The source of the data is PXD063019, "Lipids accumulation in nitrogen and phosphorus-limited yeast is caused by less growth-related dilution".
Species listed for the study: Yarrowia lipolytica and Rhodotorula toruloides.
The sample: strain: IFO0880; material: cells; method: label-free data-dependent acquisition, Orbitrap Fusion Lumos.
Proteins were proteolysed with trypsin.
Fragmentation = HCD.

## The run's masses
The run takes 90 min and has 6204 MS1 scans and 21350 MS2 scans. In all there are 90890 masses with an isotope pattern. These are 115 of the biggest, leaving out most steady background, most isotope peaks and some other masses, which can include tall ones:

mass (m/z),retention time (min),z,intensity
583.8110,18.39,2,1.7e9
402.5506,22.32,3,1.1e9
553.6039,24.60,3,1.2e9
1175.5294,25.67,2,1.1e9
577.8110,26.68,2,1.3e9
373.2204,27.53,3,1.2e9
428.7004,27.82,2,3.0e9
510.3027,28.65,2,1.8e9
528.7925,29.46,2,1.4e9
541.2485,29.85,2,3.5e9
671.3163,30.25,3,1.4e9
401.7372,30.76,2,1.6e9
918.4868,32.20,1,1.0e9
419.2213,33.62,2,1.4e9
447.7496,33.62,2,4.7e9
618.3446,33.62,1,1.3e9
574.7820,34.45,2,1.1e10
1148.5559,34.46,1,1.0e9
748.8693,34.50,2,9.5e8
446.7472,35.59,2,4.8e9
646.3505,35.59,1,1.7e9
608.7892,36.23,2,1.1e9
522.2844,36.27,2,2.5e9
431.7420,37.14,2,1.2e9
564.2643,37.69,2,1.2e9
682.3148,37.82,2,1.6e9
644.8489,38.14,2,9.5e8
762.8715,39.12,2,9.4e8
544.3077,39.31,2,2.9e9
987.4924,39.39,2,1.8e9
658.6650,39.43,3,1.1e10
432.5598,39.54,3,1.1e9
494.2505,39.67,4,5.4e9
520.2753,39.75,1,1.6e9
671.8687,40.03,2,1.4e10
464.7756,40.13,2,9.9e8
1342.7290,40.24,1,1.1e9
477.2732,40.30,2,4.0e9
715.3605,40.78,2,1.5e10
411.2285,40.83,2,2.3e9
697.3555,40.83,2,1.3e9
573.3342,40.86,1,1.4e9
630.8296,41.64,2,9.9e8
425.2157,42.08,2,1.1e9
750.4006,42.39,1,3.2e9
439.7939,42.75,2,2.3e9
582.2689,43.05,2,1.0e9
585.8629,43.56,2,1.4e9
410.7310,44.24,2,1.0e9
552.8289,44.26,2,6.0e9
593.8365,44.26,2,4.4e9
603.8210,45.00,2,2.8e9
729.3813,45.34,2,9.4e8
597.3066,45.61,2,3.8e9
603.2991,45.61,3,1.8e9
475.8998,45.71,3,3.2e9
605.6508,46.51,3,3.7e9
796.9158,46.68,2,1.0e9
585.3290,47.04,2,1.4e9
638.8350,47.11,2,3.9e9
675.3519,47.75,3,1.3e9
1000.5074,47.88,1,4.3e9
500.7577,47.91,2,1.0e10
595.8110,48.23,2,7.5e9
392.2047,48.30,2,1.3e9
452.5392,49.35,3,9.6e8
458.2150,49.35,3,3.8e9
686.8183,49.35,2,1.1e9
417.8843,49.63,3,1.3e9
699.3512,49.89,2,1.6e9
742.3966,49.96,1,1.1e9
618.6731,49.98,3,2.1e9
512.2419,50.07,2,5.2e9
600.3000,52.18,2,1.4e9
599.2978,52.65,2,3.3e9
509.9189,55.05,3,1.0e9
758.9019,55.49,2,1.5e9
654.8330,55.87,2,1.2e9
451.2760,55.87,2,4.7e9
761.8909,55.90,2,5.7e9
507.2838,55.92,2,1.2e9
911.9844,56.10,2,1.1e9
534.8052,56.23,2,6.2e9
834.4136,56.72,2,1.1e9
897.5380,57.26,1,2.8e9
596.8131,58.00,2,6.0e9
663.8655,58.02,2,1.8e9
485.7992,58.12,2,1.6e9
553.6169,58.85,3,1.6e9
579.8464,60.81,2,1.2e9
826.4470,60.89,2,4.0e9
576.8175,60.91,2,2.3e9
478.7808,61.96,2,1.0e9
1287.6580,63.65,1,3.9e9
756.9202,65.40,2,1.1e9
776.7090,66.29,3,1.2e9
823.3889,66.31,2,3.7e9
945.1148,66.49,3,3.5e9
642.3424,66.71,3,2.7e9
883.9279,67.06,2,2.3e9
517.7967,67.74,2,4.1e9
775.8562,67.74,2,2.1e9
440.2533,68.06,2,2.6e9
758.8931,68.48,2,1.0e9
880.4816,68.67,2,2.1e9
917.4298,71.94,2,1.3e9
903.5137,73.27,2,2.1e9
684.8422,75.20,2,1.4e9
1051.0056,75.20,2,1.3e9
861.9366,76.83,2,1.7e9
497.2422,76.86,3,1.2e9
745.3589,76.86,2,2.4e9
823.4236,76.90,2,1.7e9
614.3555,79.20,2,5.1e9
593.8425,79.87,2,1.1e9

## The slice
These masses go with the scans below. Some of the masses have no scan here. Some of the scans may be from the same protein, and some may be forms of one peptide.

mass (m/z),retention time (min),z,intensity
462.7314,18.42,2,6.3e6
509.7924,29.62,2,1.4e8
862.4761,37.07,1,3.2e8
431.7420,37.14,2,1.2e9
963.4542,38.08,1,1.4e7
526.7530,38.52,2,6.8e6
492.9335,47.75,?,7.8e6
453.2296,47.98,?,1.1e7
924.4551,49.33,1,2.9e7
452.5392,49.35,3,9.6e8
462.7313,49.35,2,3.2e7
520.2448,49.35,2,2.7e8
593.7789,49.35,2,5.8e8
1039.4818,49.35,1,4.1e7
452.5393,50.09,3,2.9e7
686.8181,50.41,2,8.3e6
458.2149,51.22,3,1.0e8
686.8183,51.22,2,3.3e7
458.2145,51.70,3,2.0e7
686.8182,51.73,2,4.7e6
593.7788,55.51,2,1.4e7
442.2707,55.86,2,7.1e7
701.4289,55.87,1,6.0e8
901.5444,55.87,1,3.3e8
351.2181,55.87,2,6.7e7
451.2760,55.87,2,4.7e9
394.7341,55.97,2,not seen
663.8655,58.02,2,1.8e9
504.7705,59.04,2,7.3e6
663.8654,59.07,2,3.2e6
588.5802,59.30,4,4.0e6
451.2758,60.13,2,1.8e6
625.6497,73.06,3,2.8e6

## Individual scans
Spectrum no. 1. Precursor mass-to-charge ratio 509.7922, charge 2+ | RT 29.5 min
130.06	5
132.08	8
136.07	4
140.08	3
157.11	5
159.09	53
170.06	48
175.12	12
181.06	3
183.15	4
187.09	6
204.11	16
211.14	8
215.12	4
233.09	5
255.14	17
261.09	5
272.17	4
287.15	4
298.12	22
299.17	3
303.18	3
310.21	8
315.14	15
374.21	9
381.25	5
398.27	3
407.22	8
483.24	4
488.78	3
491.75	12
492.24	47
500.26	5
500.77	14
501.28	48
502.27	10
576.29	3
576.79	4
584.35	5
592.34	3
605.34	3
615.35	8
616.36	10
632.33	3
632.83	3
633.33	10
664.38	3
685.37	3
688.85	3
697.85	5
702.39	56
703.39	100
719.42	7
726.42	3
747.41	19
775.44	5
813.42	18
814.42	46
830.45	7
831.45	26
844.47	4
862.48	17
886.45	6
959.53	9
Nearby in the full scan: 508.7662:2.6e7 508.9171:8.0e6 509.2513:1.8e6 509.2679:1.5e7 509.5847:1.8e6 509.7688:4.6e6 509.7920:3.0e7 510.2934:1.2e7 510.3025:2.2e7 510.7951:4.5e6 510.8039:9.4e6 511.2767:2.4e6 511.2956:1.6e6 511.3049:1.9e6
Candidate sequences:
1. RSAVLGYPR - 75%
Fragment assignments: 136.07 imm. Y; 157.11 y1-H2O; 175.12 y1; 255.14 y2-NH3; 272.17 y2; 303.18 y5++; 374.21 b7++; 501.28 precursor-NH3++; 584.35 b6; 605.34 y5; 719.42 a7; 747.41 b7; 775.44 y7; 844.47 b8; 862.48 y8

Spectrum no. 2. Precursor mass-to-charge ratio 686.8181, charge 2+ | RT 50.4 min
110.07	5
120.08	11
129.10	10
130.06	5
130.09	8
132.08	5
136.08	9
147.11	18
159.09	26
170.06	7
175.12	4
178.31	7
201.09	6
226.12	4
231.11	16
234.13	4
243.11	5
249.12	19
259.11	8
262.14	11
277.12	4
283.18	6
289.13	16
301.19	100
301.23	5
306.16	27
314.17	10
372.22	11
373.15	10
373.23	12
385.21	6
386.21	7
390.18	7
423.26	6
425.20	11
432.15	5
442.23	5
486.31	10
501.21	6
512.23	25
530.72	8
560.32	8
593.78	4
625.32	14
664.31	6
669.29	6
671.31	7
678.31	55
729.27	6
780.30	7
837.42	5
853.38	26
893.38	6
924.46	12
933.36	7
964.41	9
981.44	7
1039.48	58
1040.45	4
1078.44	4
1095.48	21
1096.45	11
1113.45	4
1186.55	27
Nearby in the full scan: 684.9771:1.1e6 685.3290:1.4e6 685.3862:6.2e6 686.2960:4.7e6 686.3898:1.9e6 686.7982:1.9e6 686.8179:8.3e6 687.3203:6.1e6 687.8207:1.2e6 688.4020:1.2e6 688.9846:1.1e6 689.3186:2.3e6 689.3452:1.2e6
Candidate sequences:
1. WFDSNYHYIK - 99%
Fragment assignments: 110.07 imm. H; 120.08 imm. F; 129.10 y1-H2O; 130.09 y1-NH3; 136.08 imm. Y; 147.11 y1; 159.09 imm. W; 306.16 a2; 423.26 y3; 560.32 y4; 593.78 y9++; 678.31 precursor-NH3++; 837.42 y6; 924.46 y7; 933.36 b7-NH3; 1039.48 y8; 1113.45 b8; 1186.55 y9

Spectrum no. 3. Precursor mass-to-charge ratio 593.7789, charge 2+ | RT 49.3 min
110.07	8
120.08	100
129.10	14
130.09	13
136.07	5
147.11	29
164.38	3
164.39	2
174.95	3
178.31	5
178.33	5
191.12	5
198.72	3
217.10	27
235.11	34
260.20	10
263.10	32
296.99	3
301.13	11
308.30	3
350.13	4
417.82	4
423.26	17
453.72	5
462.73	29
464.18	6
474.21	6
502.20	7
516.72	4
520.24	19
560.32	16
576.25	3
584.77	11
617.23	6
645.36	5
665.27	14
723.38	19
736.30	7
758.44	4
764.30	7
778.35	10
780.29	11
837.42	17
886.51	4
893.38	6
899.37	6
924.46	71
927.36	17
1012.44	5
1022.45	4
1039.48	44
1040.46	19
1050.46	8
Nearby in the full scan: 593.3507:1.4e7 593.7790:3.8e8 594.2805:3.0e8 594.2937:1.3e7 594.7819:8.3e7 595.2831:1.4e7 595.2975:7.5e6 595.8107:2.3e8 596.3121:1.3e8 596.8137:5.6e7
Against scan 2, the neutral mass is about 186.08 Da lighter. Shared peaks include that scan's y1, y3, y4, y6, y7 and y8. Shifted by that mass: scan 2's b8 to 927.36 (b7 here).
Candidate sequences:
1. FDSNYHYIK - 99%
Fragment assignments: 110.07 imm. H; 120.08 imm. F; 129.10 y1-H2O; 130.09 y1-NH3; 136.07 imm. Y; 147.11 y1; 235.11 a2; 260.20 y2; 263.10 b2; 301.13 int. YH; 350.13 b3; 423.26 y3; 453.72 y7-H2O++; 462.73 y7++; 502.20 int. SNYH; 520.24 y8++; 560.32 y4; 584.77 precursor-H2O++; 723.38 y5; 736.30 a6; 764.30 b6; 837.42 y6; 899.37 a7; 924.46 y7; 927.36 b7; 1039.48 y8

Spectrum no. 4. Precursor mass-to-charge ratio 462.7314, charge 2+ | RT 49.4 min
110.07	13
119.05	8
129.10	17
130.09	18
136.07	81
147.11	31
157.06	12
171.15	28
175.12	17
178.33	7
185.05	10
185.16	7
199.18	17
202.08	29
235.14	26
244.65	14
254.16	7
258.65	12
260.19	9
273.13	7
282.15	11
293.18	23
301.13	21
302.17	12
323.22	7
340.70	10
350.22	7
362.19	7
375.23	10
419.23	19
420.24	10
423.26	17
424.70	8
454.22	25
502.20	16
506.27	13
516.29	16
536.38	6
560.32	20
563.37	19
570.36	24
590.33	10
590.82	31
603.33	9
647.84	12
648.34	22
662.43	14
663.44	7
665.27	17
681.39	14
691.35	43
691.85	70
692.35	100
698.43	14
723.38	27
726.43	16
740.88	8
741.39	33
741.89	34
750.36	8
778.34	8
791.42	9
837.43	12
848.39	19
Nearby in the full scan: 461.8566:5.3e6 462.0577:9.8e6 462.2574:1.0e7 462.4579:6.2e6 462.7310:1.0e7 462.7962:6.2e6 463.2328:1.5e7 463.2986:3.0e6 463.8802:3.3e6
Against scan 3, the neutral mass is about 262.10 Da lighter. The two peak together, so the shorter may have broken off the longer in the ion source. The peaks in common include that scan's y1, y2, y3, y4, y5 and y6. Shifted by that mass: scan 3's b6 to 502.20 (b4 here), b7 to 665.27 (b5 here).
Candidate sequences:
1. SNYHYIK - 99%
Fragment assignments: 110.07 imm. H; 129.10 y1-H2O; 130.09 y1-NH3; 136.07 imm. Y; 147.11 y1; 185.05 b2-NH3; 202.08 b2; 260.19 y2; 362.19 y5++; 423.26 y3; 454.22 precursor-NH3++; 502.20 b4; 560.32 y4; 665.27 b5; 723.38 y5; 750.36 a6; 778.34 b6; 837.43 y6

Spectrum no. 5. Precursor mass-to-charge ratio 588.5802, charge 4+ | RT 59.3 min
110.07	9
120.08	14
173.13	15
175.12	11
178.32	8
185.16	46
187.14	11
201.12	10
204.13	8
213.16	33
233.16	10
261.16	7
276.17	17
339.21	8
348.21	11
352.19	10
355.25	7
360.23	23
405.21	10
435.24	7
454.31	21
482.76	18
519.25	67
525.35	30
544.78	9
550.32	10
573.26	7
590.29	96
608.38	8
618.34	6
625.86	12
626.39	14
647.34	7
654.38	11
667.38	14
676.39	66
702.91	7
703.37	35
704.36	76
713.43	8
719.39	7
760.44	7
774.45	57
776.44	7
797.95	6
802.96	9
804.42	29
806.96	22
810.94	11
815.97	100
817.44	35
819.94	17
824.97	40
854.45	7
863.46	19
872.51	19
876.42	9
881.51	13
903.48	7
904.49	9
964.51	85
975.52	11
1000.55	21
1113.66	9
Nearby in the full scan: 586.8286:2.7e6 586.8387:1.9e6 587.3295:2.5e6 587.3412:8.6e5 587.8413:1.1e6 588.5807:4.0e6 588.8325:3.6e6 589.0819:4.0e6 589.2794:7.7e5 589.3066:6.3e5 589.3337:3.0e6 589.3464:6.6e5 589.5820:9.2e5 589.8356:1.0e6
Candidate sequences:
1. RVVVATSSSLLHTPVTLANETR - 99%
Fragment assignments: 110.07 imm. H; 120.08 b2-NH3++; 173.13 int. SL-CO; 175.12 y1; 201.12 int. SL; 276.17 y2; 348.21 b7-H2O++; 352.19 y6++; 355.25 b3; 405.21 y3; 435.24 b9-H2O++; 454.31 b4; 519.25 y4; 525.35 b5; 550.32 b16+++; 573.26 y5-NH3; 590.29 y5; 608.38 b6-H2O; 625.86 b12++; 626.39 b6; 667.38 b13-H2O++; 676.39 b13++; 703.37 y6; 713.43 b7; 774.45 b15++; 776.44 y14++; 804.42 y7; 810.94 y15-H2O++; 815.97 b16-H2O++; 819.94 y15++; 824.97 b16++; 854.45 y16-H2O++; 863.46 y16++; 872.51 b17-H2O++; 881.51 b17++; 903.48 y8; 1000.55 y9; 1113.66 b11

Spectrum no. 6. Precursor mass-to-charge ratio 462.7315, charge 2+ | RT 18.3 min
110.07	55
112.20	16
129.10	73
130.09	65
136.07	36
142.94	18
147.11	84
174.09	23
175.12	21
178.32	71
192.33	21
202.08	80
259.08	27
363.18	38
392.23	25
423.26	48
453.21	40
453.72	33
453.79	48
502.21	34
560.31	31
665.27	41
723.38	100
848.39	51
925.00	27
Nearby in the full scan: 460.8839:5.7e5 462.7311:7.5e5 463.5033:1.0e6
Same precursor as scan 4, but 31 min earlier. The peaks in common include scan 4's b2, b4, b5, y1, y3, y4 and y5.
Candidate sequences:
1. SNYHYIK - 99%
Fragment assignments: 110.07 imm. H; 129.10 y1-H2O; 130.09 y1-NH3; 136.07 imm. Y; 147.11 y1; 174.09 a2; 202.08 b2; 423.26 y3; 453.72 precursor-H2O++; 502.21 b4; 560.31 y4; 665.27 b5; 723.38 y5

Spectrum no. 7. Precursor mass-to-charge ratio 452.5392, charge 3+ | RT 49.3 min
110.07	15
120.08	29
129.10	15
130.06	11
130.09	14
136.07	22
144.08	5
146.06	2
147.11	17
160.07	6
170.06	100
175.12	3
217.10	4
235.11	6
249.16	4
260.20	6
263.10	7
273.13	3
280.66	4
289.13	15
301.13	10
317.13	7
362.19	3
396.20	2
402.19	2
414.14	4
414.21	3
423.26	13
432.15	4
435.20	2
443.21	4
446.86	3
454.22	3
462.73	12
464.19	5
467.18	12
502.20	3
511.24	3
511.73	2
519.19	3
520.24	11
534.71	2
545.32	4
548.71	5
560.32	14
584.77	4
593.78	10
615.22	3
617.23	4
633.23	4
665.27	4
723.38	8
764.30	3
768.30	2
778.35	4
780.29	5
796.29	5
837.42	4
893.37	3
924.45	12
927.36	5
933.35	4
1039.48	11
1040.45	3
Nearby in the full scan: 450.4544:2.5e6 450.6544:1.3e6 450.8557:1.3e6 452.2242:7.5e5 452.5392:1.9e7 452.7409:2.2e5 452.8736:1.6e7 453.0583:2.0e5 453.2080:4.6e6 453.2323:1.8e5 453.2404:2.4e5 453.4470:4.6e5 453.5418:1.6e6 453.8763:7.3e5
Candidate sequences: no peptide assigned

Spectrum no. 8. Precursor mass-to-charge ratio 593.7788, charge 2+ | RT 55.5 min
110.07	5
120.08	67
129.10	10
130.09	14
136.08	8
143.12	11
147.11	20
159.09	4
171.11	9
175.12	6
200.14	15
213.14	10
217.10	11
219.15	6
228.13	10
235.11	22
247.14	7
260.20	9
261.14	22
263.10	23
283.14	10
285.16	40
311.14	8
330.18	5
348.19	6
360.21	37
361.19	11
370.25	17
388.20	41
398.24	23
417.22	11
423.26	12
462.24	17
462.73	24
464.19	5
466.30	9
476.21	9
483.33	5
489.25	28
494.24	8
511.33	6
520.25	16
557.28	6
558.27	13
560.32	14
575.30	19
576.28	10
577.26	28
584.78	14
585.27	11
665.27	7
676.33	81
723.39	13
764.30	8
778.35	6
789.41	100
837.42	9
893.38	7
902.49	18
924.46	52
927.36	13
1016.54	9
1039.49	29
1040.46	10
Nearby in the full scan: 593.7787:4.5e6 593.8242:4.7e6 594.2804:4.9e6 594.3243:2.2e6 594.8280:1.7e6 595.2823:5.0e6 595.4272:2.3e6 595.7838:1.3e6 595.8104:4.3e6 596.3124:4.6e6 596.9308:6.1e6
Same precursor as scan 3, but 6 min later. Recurring here: that scan's y3, y4, y5, y6, y7, y7++, y8 and y8++.
Candidate sequences:
1. FDSNYHYIK - 99%
Fragment assignments: 110.07 imm. H; 120.08 imm. F; 129.10 y1-H2O; 130.09 y1-NH3; 136.08 imm. Y; 147.11 y1; 235.11 a2; 260.20 y2; 263.10 b2; 423.26 y3; 462.73 y7++; 464.19 b7++; 520.25 y8++; 560.32 y4; 584.78 precursor-H2O++; 585.27 precursor-NH3++; 723.39 y5; 764.30 b6; 837.42 y6; 924.46 y7; 927.36 b7; 1039.49 y8; 1040.46 b8

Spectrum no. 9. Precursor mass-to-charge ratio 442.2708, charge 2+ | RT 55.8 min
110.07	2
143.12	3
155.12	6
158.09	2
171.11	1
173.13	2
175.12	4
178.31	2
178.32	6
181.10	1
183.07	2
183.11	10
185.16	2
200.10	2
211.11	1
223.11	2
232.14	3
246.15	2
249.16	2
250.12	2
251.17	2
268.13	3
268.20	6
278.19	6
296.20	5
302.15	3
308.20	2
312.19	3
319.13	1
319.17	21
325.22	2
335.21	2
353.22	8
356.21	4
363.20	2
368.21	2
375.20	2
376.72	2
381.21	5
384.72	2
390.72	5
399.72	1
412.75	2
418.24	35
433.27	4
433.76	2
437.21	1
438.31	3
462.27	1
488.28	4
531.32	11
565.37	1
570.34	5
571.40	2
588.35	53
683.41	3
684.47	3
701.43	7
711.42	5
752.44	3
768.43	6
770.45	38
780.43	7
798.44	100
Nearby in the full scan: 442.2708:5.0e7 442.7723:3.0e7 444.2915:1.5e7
Candidate sequences:
1. LS[Dehydrated]LGLVSGR - 90%
Fragment assignments: 143.12 int. LG-CO; 155.12 a2; 158.09 y1-NH3; 171.11 int. LG; 175.12 y1; 183.11 b2; 232.14 y2; 268.20 a3; 278.19 b3-H2O; 296.20 b3; 302.15 y3-NH3; 319.17 y3; 325.22 a4; 335.21 b4-H2O; 353.22 b4; 418.24 y4; 433.27 precursor-H2O++; 433.76 precursor-NH3++; 531.32 y5; 565.37 b6; 570.34 y6-H2O; 588.35 y6; 683.41 y7-H2O; 701.43 y7; 752.44 y8-H2O; 770.45 y8

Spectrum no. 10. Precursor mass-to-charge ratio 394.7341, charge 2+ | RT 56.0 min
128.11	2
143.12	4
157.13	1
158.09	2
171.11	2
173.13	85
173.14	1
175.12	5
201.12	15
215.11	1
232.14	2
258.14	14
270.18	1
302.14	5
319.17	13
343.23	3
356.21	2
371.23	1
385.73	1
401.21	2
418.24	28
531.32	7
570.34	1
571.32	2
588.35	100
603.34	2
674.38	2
Relative to scan 9, the neutral mass is about 95.07 Da lighter. The peaks in common include scan 9's y1, y2, y3, y4, y5 and y6. Moved by the same mass: that scan's b3 to 201.12 (b2 here), b4 to 258.14 (b3 here).
Candidate sequences:
1. SLGLVSGR - 99%
Fragment assignments: 143.12 int. LG-CO; 158.09 y1-NH3; 171.11 int. LG; 173.13 a2; 175.12 y1; 201.12 b2; 215.11 y2-NH3; 232.14 y2; 258.14 b3; 270.18 int. GLV; 302.14 y3-NH3; 319.17 y3; 343.23 a4; 371.23 b4; 385.73 precursor-H2O++; 401.21 y4-NH3; 418.24 y4; 531.32 y5; 570.34 y6-H2O; 571.32 y6-NH3; 588.35 y6

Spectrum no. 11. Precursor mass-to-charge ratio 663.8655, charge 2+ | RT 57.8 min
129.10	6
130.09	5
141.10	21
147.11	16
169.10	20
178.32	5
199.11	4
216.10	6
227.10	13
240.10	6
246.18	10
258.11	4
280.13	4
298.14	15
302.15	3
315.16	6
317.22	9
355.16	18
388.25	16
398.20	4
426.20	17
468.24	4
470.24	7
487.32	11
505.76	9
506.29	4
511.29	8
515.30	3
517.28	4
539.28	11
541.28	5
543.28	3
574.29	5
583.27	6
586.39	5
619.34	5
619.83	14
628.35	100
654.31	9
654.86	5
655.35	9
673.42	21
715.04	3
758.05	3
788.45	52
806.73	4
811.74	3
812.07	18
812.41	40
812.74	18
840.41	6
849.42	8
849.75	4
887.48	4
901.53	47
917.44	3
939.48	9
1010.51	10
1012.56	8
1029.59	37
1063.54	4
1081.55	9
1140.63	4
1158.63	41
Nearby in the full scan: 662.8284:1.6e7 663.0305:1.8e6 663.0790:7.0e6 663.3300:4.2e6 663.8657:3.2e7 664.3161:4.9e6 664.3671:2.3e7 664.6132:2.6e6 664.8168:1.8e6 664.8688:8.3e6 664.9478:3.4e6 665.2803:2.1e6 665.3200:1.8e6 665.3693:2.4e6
Candidate sequences:
1. APEQLDSVVAAVK - 99%
Fragment assignments: 129.10 y1-H2O; 130.09 y1-NH3; 141.10 a2; 147.11 y1; 169.10 b2; 199.11 int. PE-CO; 227.10 int. PE; 240.10 int. EQ-H2O; 246.18 y2; 258.11 int. EQ; 280.13 b3-H2O; 298.14 b3; 317.22 y3; 355.16 int. PEQ; 388.25 y4; 398.20 a4; 426.20 b4; 468.24 int. PEQL; 487.32 y5; 506.29 y10-H2O++; 511.29 a5; 515.30 y10++; 539.28 b5; 583.27 int. PEQLD; 586.39 y6; 619.34 y12-H2O++; 619.83 y12-NH3++; 628.35 y12++; 654.31 b6; 654.86 precursor-H2O++; 655.35 precursor-NH3++; 673.42 y7; 788.45 y8; 840.41 b8; 901.53 y9; 939.48 b9; 1010.51 b10; 1012.56 y10-NH3; 1029.59 y10; 1063.54 b11-H2O; 1081.55 b11; 1140.63 y11-H2O; 1158.63 y11

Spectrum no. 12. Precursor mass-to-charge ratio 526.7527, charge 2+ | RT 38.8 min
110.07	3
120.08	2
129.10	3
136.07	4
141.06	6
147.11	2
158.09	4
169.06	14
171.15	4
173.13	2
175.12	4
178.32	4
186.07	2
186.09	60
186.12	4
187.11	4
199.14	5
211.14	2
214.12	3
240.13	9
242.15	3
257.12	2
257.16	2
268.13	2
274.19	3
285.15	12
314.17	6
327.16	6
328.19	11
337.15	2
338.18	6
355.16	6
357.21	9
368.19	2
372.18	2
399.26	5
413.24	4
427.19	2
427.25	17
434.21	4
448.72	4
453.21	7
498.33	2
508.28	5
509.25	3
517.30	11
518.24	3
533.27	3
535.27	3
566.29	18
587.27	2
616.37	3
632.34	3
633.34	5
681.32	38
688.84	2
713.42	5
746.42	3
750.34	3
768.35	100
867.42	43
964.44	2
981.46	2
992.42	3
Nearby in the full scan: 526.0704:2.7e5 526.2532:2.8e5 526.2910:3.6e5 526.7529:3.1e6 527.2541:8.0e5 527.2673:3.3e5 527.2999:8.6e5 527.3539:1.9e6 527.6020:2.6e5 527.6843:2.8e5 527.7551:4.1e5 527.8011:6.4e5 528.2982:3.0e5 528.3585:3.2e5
Candidate sequences:
1. ANVSDLDRY - 99%
Fragment assignments: 136.07 imm. Y; 158.09 a2; 169.06 b2-NH3; 186.09 b2; 186.12 int. NV-CO; 187.11 int. VS; 214.12 int. NV; 257.16 a3; 268.13 b3-NH3; 285.15 b3; 338.18 y2; 355.16 b4-NH3; 372.18 b4; 434.21 y7++; 453.21 y3; 566.29 y4; 681.32 y5; 750.34 y6-H2O; 768.35 y6; 867.42 y7; 981.46 y8

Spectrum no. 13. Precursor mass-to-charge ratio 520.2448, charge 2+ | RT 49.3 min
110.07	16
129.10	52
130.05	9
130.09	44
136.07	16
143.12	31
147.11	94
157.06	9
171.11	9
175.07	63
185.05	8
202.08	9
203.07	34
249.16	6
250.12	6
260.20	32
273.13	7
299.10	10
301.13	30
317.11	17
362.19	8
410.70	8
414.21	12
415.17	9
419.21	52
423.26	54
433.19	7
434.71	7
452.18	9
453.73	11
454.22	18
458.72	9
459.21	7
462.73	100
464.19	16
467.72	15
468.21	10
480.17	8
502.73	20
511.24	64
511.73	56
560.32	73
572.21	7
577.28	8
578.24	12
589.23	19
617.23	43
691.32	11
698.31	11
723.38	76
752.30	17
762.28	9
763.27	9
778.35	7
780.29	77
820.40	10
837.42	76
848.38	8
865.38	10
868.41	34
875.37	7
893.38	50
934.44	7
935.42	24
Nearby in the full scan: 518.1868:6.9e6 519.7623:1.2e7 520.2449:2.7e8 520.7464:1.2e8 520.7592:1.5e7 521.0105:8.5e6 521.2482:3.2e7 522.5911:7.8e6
Against scan 6, this peptide measures about 115.03 Da heavier. Recurring here: that scan's y1, y3, y4 and y5. Moved by the same mass: that scan's b2 to 317.11 (b3 here), b4 to 617.23 (b5 here), b5 to 780.29 (b6 here).
Candidate sequences:
1. DSNYHYIK - 99%
Fragment assignments: 110.07 imm. H; 129.10 y1-H2O; 130.09 y1-NH3; 136.07 imm. Y; 147.11 y1; 175.07 a2; 185.05 b2-H2O; 202.08 int. SN; 203.07 b2; 260.20 y2; 273.13 int. YH-CO; 299.10 b3-H2O; 301.13 int. YH; 317.11 b3; 362.19 y5++; 410.70 y6-NH3++; 414.21 int. HYI; 415.17 int. NYH; 419.21 y6++; 423.26 y3; 452.18 a4; 453.73 y7-H2O++; 454.22 y7-NH3++; 462.73 y7++; 464.19 int. YHY; 480.17 b4; 511.24 precursor-H2O++; 511.73 precursor-NH3++; 560.32 y4; 577.28 int. YHYI; 578.24 int. NYHY; 589.23 a5; 617.23 b5; 723.38 y5; 752.30 a6; 762.28 b6-H2O; 763.27 b6-NH3; 780.29 b6; 820.40 y6-NH3; 837.42 y6; 865.38 a7; 875.37 b7-H2O; 893.38 b7

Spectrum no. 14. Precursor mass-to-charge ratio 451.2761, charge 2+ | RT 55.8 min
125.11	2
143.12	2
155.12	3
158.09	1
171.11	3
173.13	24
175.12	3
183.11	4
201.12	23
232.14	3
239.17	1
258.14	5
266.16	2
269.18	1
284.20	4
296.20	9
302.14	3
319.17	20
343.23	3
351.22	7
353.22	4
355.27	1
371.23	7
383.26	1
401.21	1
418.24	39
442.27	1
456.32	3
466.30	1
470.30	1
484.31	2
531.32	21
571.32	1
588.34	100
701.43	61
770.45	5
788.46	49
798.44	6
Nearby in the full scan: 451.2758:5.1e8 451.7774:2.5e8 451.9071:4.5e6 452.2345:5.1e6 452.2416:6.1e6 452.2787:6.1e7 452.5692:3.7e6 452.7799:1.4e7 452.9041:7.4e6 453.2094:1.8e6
Against scan 9, the neutral mass is about 18.01 Da heavier. The peaks in common include scan 9's y1, y2, y3, y4, y5, y6 and y7. Shifted by that mass: scan 9's b2 to 201.12, b4 to 371.23, y8 to 788.46.
Candidate sequences:
1. LSLGLVSGR - 99%
Fragment assignments: 143.12 int. LG-CO; 158.09 y1-NH3; 171.11 int. LG; 173.13 a2; 175.12 y1; 183.11 b2-H2O; 201.12 b2; 232.14 y2; 258.14 int. SLG; 266.16 y5++; 284.20 int. LGL; 296.20 b3-H2O; 302.14 y3-NH3; 319.17 y3; 343.23 a4; 351.22 y7++; 353.22 b4-H2O; 371.23 b4; 383.26 int. LGLV; 401.21 y4-NH3; 418.24 y4; 442.27 precursor-H2O++; 456.32 a5; 466.30 b5-H2O; 484.31 b5; 531.32 y5; 571.32 y6-NH3; 588.34 y6; 701.43 y7; 770.45 y8-H2O; 788.46 y8

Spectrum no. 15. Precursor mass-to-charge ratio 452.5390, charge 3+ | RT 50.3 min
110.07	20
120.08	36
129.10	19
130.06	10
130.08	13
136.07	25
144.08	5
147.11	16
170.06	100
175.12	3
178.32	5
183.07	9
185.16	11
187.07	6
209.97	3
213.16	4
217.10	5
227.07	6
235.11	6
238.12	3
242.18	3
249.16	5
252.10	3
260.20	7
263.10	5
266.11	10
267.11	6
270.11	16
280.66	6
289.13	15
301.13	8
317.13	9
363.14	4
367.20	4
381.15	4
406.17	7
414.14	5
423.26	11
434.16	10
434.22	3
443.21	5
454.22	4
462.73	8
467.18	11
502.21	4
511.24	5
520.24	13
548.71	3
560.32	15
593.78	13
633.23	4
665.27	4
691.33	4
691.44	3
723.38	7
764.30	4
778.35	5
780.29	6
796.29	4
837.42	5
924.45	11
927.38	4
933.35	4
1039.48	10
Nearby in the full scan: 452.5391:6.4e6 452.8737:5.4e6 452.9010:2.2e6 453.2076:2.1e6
Candidate sequences: no confident match

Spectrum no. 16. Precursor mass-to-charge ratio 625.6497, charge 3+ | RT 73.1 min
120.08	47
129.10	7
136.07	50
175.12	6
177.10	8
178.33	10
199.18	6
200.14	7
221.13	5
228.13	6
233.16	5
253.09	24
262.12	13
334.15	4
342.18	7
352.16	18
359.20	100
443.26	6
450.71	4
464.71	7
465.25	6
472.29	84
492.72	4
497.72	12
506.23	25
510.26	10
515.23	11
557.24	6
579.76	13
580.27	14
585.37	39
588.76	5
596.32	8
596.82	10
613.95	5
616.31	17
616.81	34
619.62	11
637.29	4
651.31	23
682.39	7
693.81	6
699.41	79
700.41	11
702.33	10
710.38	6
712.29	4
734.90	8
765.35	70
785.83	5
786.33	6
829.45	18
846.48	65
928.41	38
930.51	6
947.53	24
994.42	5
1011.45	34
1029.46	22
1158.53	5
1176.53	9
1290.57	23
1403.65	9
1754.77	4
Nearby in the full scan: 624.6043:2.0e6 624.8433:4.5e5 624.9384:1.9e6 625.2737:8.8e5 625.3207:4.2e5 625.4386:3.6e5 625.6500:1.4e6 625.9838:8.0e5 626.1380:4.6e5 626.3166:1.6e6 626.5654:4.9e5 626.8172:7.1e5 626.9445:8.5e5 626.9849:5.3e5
Candidate sequences:
1. DHVLDANYTFNIIPSR - 99%
Fragment assignments: 120.08 imm. F; 136.07 imm. Y; 175.12 y1; 228.13 y4-NH3++; 253.09 b2; 262.12 int. FN; 334.15 b3-H2O; 342.18 y3-NH3; 352.16 b3; 359.20 y3; 464.71 b8++; 465.25 b4; 472.29 y4; 506.23 b9-H2O++; 515.23 b9++; 579.76 b10-H2O++; 580.27 b5; 585.37 y5; 651.31 b6; 693.81 b12-NH3++; 699.41 y6; 702.33 b12++; 765.35 b7; 829.45 y7-NH3; 846.48 y7; 928.41 b8; 930.51 y8-NH3; 947.53 y8; 1011.45 b9-H2O; 1029.46 b9; 1176.53 b10; 1290.57 b11; 1403.65 b12

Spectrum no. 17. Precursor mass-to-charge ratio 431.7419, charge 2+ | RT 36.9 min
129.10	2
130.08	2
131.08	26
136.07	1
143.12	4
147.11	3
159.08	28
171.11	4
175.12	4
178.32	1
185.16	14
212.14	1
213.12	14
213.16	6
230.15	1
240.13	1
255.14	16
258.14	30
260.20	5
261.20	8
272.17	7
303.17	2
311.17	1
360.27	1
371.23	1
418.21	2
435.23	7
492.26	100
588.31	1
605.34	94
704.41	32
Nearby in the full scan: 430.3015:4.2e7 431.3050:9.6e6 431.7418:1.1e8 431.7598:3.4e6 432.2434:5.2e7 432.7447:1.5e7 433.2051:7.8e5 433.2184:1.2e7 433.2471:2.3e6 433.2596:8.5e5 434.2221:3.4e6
Candidate sequences:
1. SAVLGYPR - 99%
Fragment assignments: 131.08 a2; 136.07 imm. Y; 143.12 int. AV-CO; 159.08 b2; 171.11 int. AV; 175.12 y1; 185.16 int. VL-CO; 213.16 int. VL; 230.15 a3; 240.13 b3-H2O; 255.14 y2-NH3; 258.14 b3; 272.17 y2; 303.17 y5++; 371.23 b4; 418.21 y3-NH3; 435.23 y3; 492.26 y4; 588.31 y5-NH3; 605.34 y5; 704.41 y6

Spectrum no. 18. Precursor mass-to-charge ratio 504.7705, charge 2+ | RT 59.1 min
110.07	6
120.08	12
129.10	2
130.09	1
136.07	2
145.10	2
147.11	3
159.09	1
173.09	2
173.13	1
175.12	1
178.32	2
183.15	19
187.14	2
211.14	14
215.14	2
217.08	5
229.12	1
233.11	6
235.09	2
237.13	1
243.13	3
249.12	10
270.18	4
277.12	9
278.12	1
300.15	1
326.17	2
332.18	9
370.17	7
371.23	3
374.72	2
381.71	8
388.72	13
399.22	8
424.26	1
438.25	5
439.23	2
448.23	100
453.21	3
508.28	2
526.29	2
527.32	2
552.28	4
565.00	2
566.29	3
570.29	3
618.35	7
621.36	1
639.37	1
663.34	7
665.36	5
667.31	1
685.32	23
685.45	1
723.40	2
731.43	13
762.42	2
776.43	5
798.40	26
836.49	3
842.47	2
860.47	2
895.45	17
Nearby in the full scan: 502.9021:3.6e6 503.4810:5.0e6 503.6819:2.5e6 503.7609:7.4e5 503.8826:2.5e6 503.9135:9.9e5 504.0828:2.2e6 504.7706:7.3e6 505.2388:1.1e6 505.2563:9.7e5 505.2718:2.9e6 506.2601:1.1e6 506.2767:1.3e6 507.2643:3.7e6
Candidate sequences:
1. LPIDSLHVD - 99%
Fragment assignments: 110.07 imm. H; 183.15 a2; 211.14 b2; 229.12 int. ID; 233.11 y2; 237.13 int. HV; 326.17 int. PID; 370.17 y3; 388.72 b7++; 438.25 b8++; 439.23 y8-H2O++; 448.23 y8++; 453.21 int. DSLH; 508.28 b5-H2O; 526.29 b5; 552.28 y5-H2O; 570.29 y5; 621.36 b6-H2O; 639.37 b6; 663.34 int. PIDSLH; 667.31 y6-H2O; 685.32 y6; 776.43 b7; 798.40 y7; 895.45 y8

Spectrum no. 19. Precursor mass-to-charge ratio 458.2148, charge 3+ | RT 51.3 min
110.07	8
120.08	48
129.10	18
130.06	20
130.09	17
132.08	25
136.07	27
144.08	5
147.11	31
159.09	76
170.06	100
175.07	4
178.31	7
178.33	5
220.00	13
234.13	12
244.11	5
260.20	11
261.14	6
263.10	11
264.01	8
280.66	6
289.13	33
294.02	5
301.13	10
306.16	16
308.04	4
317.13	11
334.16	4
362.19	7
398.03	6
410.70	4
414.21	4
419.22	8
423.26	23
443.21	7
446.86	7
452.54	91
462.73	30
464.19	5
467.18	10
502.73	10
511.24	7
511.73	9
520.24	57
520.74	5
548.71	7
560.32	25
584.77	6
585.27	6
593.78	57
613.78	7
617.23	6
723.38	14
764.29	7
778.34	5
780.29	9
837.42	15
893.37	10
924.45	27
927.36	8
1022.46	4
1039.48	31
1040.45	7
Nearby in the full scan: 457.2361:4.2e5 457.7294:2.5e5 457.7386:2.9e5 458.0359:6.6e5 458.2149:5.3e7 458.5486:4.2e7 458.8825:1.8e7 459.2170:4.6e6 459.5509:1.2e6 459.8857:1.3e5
Same neutral mass as scan 2, at another charge. Shared peaks include scan 2's y1, y3, y4, y6, y7, y8 and y9++.
Candidate sequences:
1. WFDSNYHYIK - 99%
Fragment assignments: 110.07 imm. H; 120.08 imm. F; 129.10 y1-H2O; 130.09 y1-NH3; 136.07 imm. Y; 147.11 y1; 159.09 imm. W; 260.20 y2; 263.10 int. FD; 280.66 y4++; 301.13 int. YH; 306.16 a2; 334.16 b2; 362.19 y5++; 410.70 y6-NH3++; 414.21 int. HYI; 419.22 y6++; 423.26 y3; 452.54 precursor-NH3+++; 462.73 y7++; 467.18 b7-NH3++; 511.24 y8-H2O++; 511.73 y8-NH3++; 520.24 y8++; 548.71 b8-NH3++; 560.32 y4; 584.77 y9-H2O++; 585.27 y9-NH3++; 593.78 y9++; 723.38 y5; 837.42 y6; 924.45 y7; 1022.46 y8-NH3; 1039.48 y8

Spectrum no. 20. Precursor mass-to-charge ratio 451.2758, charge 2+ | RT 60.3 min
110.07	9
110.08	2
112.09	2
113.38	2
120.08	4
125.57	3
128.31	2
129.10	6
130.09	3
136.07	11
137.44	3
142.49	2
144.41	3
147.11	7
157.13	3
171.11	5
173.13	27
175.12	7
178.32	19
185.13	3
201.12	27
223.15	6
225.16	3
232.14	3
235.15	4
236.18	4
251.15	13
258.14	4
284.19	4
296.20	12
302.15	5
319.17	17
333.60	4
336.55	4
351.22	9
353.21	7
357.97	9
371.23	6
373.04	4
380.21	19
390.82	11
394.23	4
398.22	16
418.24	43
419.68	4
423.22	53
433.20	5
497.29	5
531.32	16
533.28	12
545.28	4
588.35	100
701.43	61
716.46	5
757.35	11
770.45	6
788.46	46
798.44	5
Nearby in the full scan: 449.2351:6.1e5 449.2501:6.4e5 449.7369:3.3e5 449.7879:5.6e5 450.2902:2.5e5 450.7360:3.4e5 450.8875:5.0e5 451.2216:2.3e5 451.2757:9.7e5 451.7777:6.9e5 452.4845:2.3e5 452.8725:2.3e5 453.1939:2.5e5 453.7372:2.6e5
Same precursor as scan 14, but 5 min later. The peaks in common include that scan's y2, y3, y4, y5, y6, y7, y7++ and y8.
Candidate sequences:
1. LSLGLVSGR - 99%
Fragment assignments: 112.09 imm. R-NH3; 171.11 int. LG; 173.13 a2; 175.12 y1; 201.12 b2; 232.14 y2; 258.14 int. SLG; 284.19 int. LGL; 296.20 b3-H2O; 302.15 y3-NH3; 319.17 y3; 351.22 y7++; 353.21 b4-H2O; 371.23 b4; 418.24 y4; 531.32 y5; 588.35 y6; 701.43 y7; 770.45 y8-H2O; 788.46 y8

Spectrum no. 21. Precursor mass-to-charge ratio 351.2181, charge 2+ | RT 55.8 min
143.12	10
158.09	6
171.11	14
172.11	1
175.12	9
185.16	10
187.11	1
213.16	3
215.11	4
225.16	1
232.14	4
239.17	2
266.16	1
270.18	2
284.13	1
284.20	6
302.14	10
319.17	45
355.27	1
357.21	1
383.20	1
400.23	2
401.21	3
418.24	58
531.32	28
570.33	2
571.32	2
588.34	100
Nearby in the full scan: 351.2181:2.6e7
Against scan 10, this peptide measures about 87.03 Da lighter. The peaks in common include scan 10's y1, y2, y3, y4, y5 and y6. Moved by the same mass: that scan's b3 to 171.11 (b2 here), b4 to 284.20 (b3 here).
Candidate sequences:
1. LGLVSGR - 99%
Fragment assignments: 143.12 a2; 158.09 y1-NH3; 171.11 b2; 175.12 y1; 185.16 int. LV-CO; 187.11 int. VS; 213.16 int. LV; 215.11 y2-NH3; 232.14 y2; 266.16 y5++; 270.18 int. GLV; 284.20 b3; 302.14 y3-NH3; 319.17 y3; 357.21 int. GLVS; 400.23 y4-H2O; 401.21 y4-NH3; 418.24 y4; 531.32 y5; 570.33 y6-H2O; 571.32 y6-NH3; 588.34 y6

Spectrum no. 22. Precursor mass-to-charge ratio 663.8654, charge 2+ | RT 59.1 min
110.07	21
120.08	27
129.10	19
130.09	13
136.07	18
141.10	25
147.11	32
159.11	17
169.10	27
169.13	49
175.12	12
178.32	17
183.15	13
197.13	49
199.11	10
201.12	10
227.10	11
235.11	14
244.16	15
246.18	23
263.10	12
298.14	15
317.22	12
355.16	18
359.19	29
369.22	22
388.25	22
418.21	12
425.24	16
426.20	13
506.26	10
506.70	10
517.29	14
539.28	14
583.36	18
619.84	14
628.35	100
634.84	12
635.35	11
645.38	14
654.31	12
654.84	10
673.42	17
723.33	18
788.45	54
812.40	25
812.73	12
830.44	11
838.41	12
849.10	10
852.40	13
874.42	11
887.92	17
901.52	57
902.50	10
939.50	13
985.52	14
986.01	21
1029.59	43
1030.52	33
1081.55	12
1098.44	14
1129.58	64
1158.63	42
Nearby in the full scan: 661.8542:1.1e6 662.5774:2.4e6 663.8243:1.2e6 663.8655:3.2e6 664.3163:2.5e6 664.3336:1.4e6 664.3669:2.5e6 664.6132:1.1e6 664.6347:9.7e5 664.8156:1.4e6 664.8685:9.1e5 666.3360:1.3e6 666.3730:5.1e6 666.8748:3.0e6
The same precursor as scan 11. The peaks in common include that scan's y2, y3, y4, y7, y8, y10, y11 and y12++.
Candidate sequences:
1. APEQLDSVVAAVK - 99%
Fragment assignments: 129.10 y1-H2O; 130.09 y1-NH3; 141.10 a2; 147.11 y1; 169.10 b2; 199.11 int. PE-CO; 227.10 int. PE; 246.18 y2; 298.14 b3; 317.22 y3; 355.16 int. PEQ; 388.25 y4; 426.20 b4; 539.28 b5; 619.84 y12-NH3++; 628.35 y12++; 654.31 b6; 673.42 y7; 723.33 b7-H2O; 788.45 y8; 1029.59 y10; 1081.55 b11; 1158.63 y11

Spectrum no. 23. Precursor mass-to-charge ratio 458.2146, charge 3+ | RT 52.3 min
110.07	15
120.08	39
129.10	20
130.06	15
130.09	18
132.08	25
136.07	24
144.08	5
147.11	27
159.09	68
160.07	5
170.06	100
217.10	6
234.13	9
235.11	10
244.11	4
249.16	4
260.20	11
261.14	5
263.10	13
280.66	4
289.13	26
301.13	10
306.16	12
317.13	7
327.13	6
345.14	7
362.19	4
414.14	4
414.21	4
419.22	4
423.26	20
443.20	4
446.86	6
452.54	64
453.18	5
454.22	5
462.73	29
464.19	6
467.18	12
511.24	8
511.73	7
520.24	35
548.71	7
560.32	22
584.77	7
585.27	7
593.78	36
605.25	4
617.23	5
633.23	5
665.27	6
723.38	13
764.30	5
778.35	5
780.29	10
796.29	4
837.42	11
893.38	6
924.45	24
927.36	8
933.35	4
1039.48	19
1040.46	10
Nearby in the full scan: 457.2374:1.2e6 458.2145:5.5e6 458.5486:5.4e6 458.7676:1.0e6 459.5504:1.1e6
Same neutral mass as scan 2, at another charge, but 2 min later. Recurring here: that scan's y1, y3, y4, y6, y7, y8 and y9++.
Candidate sequences:
1. WFDSNYHYIK - 99%
Fragment assignments: 110.07 imm. H; 120.08 imm. F; 129.10 y1-H2O; 130.09 y1-NH3; 136.07 imm. Y; 147.11 y1; 159.09 imm. W; 235.11 int. FD-CO; 260.20 y2; 263.10 int. FD; 280.66 y4++; 301.13 int. YH; 306.16 a2; 362.19 y5++; 414.21 int. HYI; 419.22 y6++; 423.26 y3; 452.54 precursor-NH3+++; 454.22 y7-NH3++; 462.73 y7++; 464.19 int. YHY; 467.18 b7-NH3++; 511.24 y8-H2O++; 511.73 y8-NH3++; 520.24 y8++; 548.71 b8-NH3++; 560.32 y4; 584.77 y9-H2O++; 585.27 y9-NH3++; 593.78 y9++; 605.25 b9-NH3++; 633.23 b5-NH3; 723.38 y5; 796.29 b6-NH3; 837.42 y6; 924.45 y7; 933.35 b7-NH3; 1039.48 y8

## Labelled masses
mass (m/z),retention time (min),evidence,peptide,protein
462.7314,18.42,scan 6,SNYHYIK,5-methyltetrahydropteroyltriglutamate--homocysteine S-methyltransferase (A0A2T0A131)
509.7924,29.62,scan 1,RSAVLGYPR (uncertain),"5-methyltetrahydropteroyltriglutamate--homocysteine S-methyltransferase (A0A2T0A131), if the peptide is right"
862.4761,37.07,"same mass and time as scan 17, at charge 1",SAVLGYPR,5-methyltetrahydropteroyltriglutamate--homocysteine S-methyltransferase (A0A2T0A131)
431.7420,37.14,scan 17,SAVLGYPR,5-methyltetrahydropteroyltriglutamate--homocysteine S-methyltransferase (A0A2T0A131)
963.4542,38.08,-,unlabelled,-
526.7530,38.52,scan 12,ANVSDLDRY,5-methyltetrahydropteroyltriglutamate--homocysteine S-methyltransferase (A0A2T0A131)
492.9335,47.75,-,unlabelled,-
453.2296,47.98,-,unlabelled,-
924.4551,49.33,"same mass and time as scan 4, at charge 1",SNYHYIK,5-methyltetrahydropteroyltriglutamate--homocysteine S-methyltransferase (A0A2T0A131)
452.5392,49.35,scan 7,unlabelled,-
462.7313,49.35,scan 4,SNYHYIK,5-methyltetrahydropteroyltriglutamate--homocysteine S-methyltransferase (A0A2T0A131)
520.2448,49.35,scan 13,DSNYHYIK,5-methyltetrahydropteroyltriglutamate--homocysteine S-methyltransferase (A0A2T0A131)
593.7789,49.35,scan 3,FDSNYHYIK,5-methyltetrahydropteroyltriglutamate--homocysteine S-methyltransferase (A0A2T0A131)
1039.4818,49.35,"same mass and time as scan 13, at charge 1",DSNYHYIK,5-methyltetrahydropteroyltriglutamate--homocysteine S-methyltransferase (A0A2T0A131)
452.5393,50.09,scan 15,unlabelled,-
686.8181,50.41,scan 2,WFDSNYHYIK,5-methyltetrahydropteroyltriglutamate--homocysteine S-methyltransferase (A0A2T0A131)
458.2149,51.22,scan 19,WFDSNYHYIK,5-methyltetrahydropteroyltriglutamate--homocysteine S-methyltransferase (A0A2T0A131)
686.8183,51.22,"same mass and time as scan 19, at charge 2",WFDSNYHYIK,5-methyltetrahydropteroyltriglutamate--homocysteine S-methyltransferase (A0A2T0A131)
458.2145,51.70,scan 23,WFDSNYHYIK,5-methyltetrahydropteroyltriglutamate--homocysteine S-methyltransferase (A0A2T0A131)
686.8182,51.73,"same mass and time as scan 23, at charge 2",WFDSNYHYIK,5-methyltetrahydropteroyltriglutamate--homocysteine S-methyltransferase (A0A2T0A131)
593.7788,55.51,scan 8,FDSNYHYIK,5-methyltetrahydropteroyltriglutamate--homocysteine S-methyltransferase (A0A2T0A131)
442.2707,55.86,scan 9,LS[Dehydrated]LGLVSGR,5-methyltetrahydropteroyltriglutamate--homocysteine S-methyltransferase (A0A2T0A131)
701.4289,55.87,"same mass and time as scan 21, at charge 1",LGLVSGR,5-methyltetrahydropteroyltriglutamate--homocysteine S-methyltransferase (A0A2T0A131)
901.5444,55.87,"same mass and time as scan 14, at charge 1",LSLGLVSGR,5-methyltetrahydropteroyltriglutamate--homocysteine S-methyltransferase (A0A2T0A131)
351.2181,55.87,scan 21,LGLVSGR,5-methyltetrahydropteroyltriglutamate--homocysteine S-methyltransferase (A0A2T0A131)
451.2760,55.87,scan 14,LSLGLVSGR,5-methyltetrahydropteroyltriglutamate--homocysteine S-methyltransferase (A0A2T0A131)
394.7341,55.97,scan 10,SLGLVSGR,5-methyltetrahydropteroyltriglutamate--homocysteine S-methyltransferase (A0A2T0A131)
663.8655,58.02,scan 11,APEQLDSVVAAVK,5-methyltetrahydropteroyltriglutamate--homocysteine S-methyltransferase (A0A2T0A131)
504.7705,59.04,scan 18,LPIDSLHVD,5-methyltetrahydropteroyltriglutamate--homocysteine S-methyltransferase (A0A2T0A131)
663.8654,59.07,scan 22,APEQLDSVVAAVK,5-methyltetrahydropteroyltriglutamate--homocysteine S-methyltransferase (A0A2T0A131)
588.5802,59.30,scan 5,RVVVATSSSLLHTPVTLANETR,5-methyltetrahydropteroyltriglutamate--homocysteine S-methyltransferase (A0A2T0A131)
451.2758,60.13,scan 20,LSLGLVSGR,5-methyltetrahydropteroyltriglutamate--homocysteine S-methyltransferase (A0A2T0A131)
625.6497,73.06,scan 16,DHVLDANYTFNIIPSR,5-methyltetrahydropteroyltriglutamate--homocysteine S-methyltransferase (A0A2T0A131)

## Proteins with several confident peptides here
- Scans 2, 3, 4, 5, 6, 8, 9, 10, 11, 12, 13, 14, 16, 17, 18, 19, 20, 21, 22 and 23: 13 peptides of 5-methyltetrahydropteroyltriglutamate--homocysteine S-methyltransferase (AAT19DRAFT_9825, A0A2T0A131). These scans cover residues 4-11, 67-82, 86-94, 116-125, 263-271, 275-287, 293-301 and 326-347 of its 767 residues. Scan 1 may belong here too.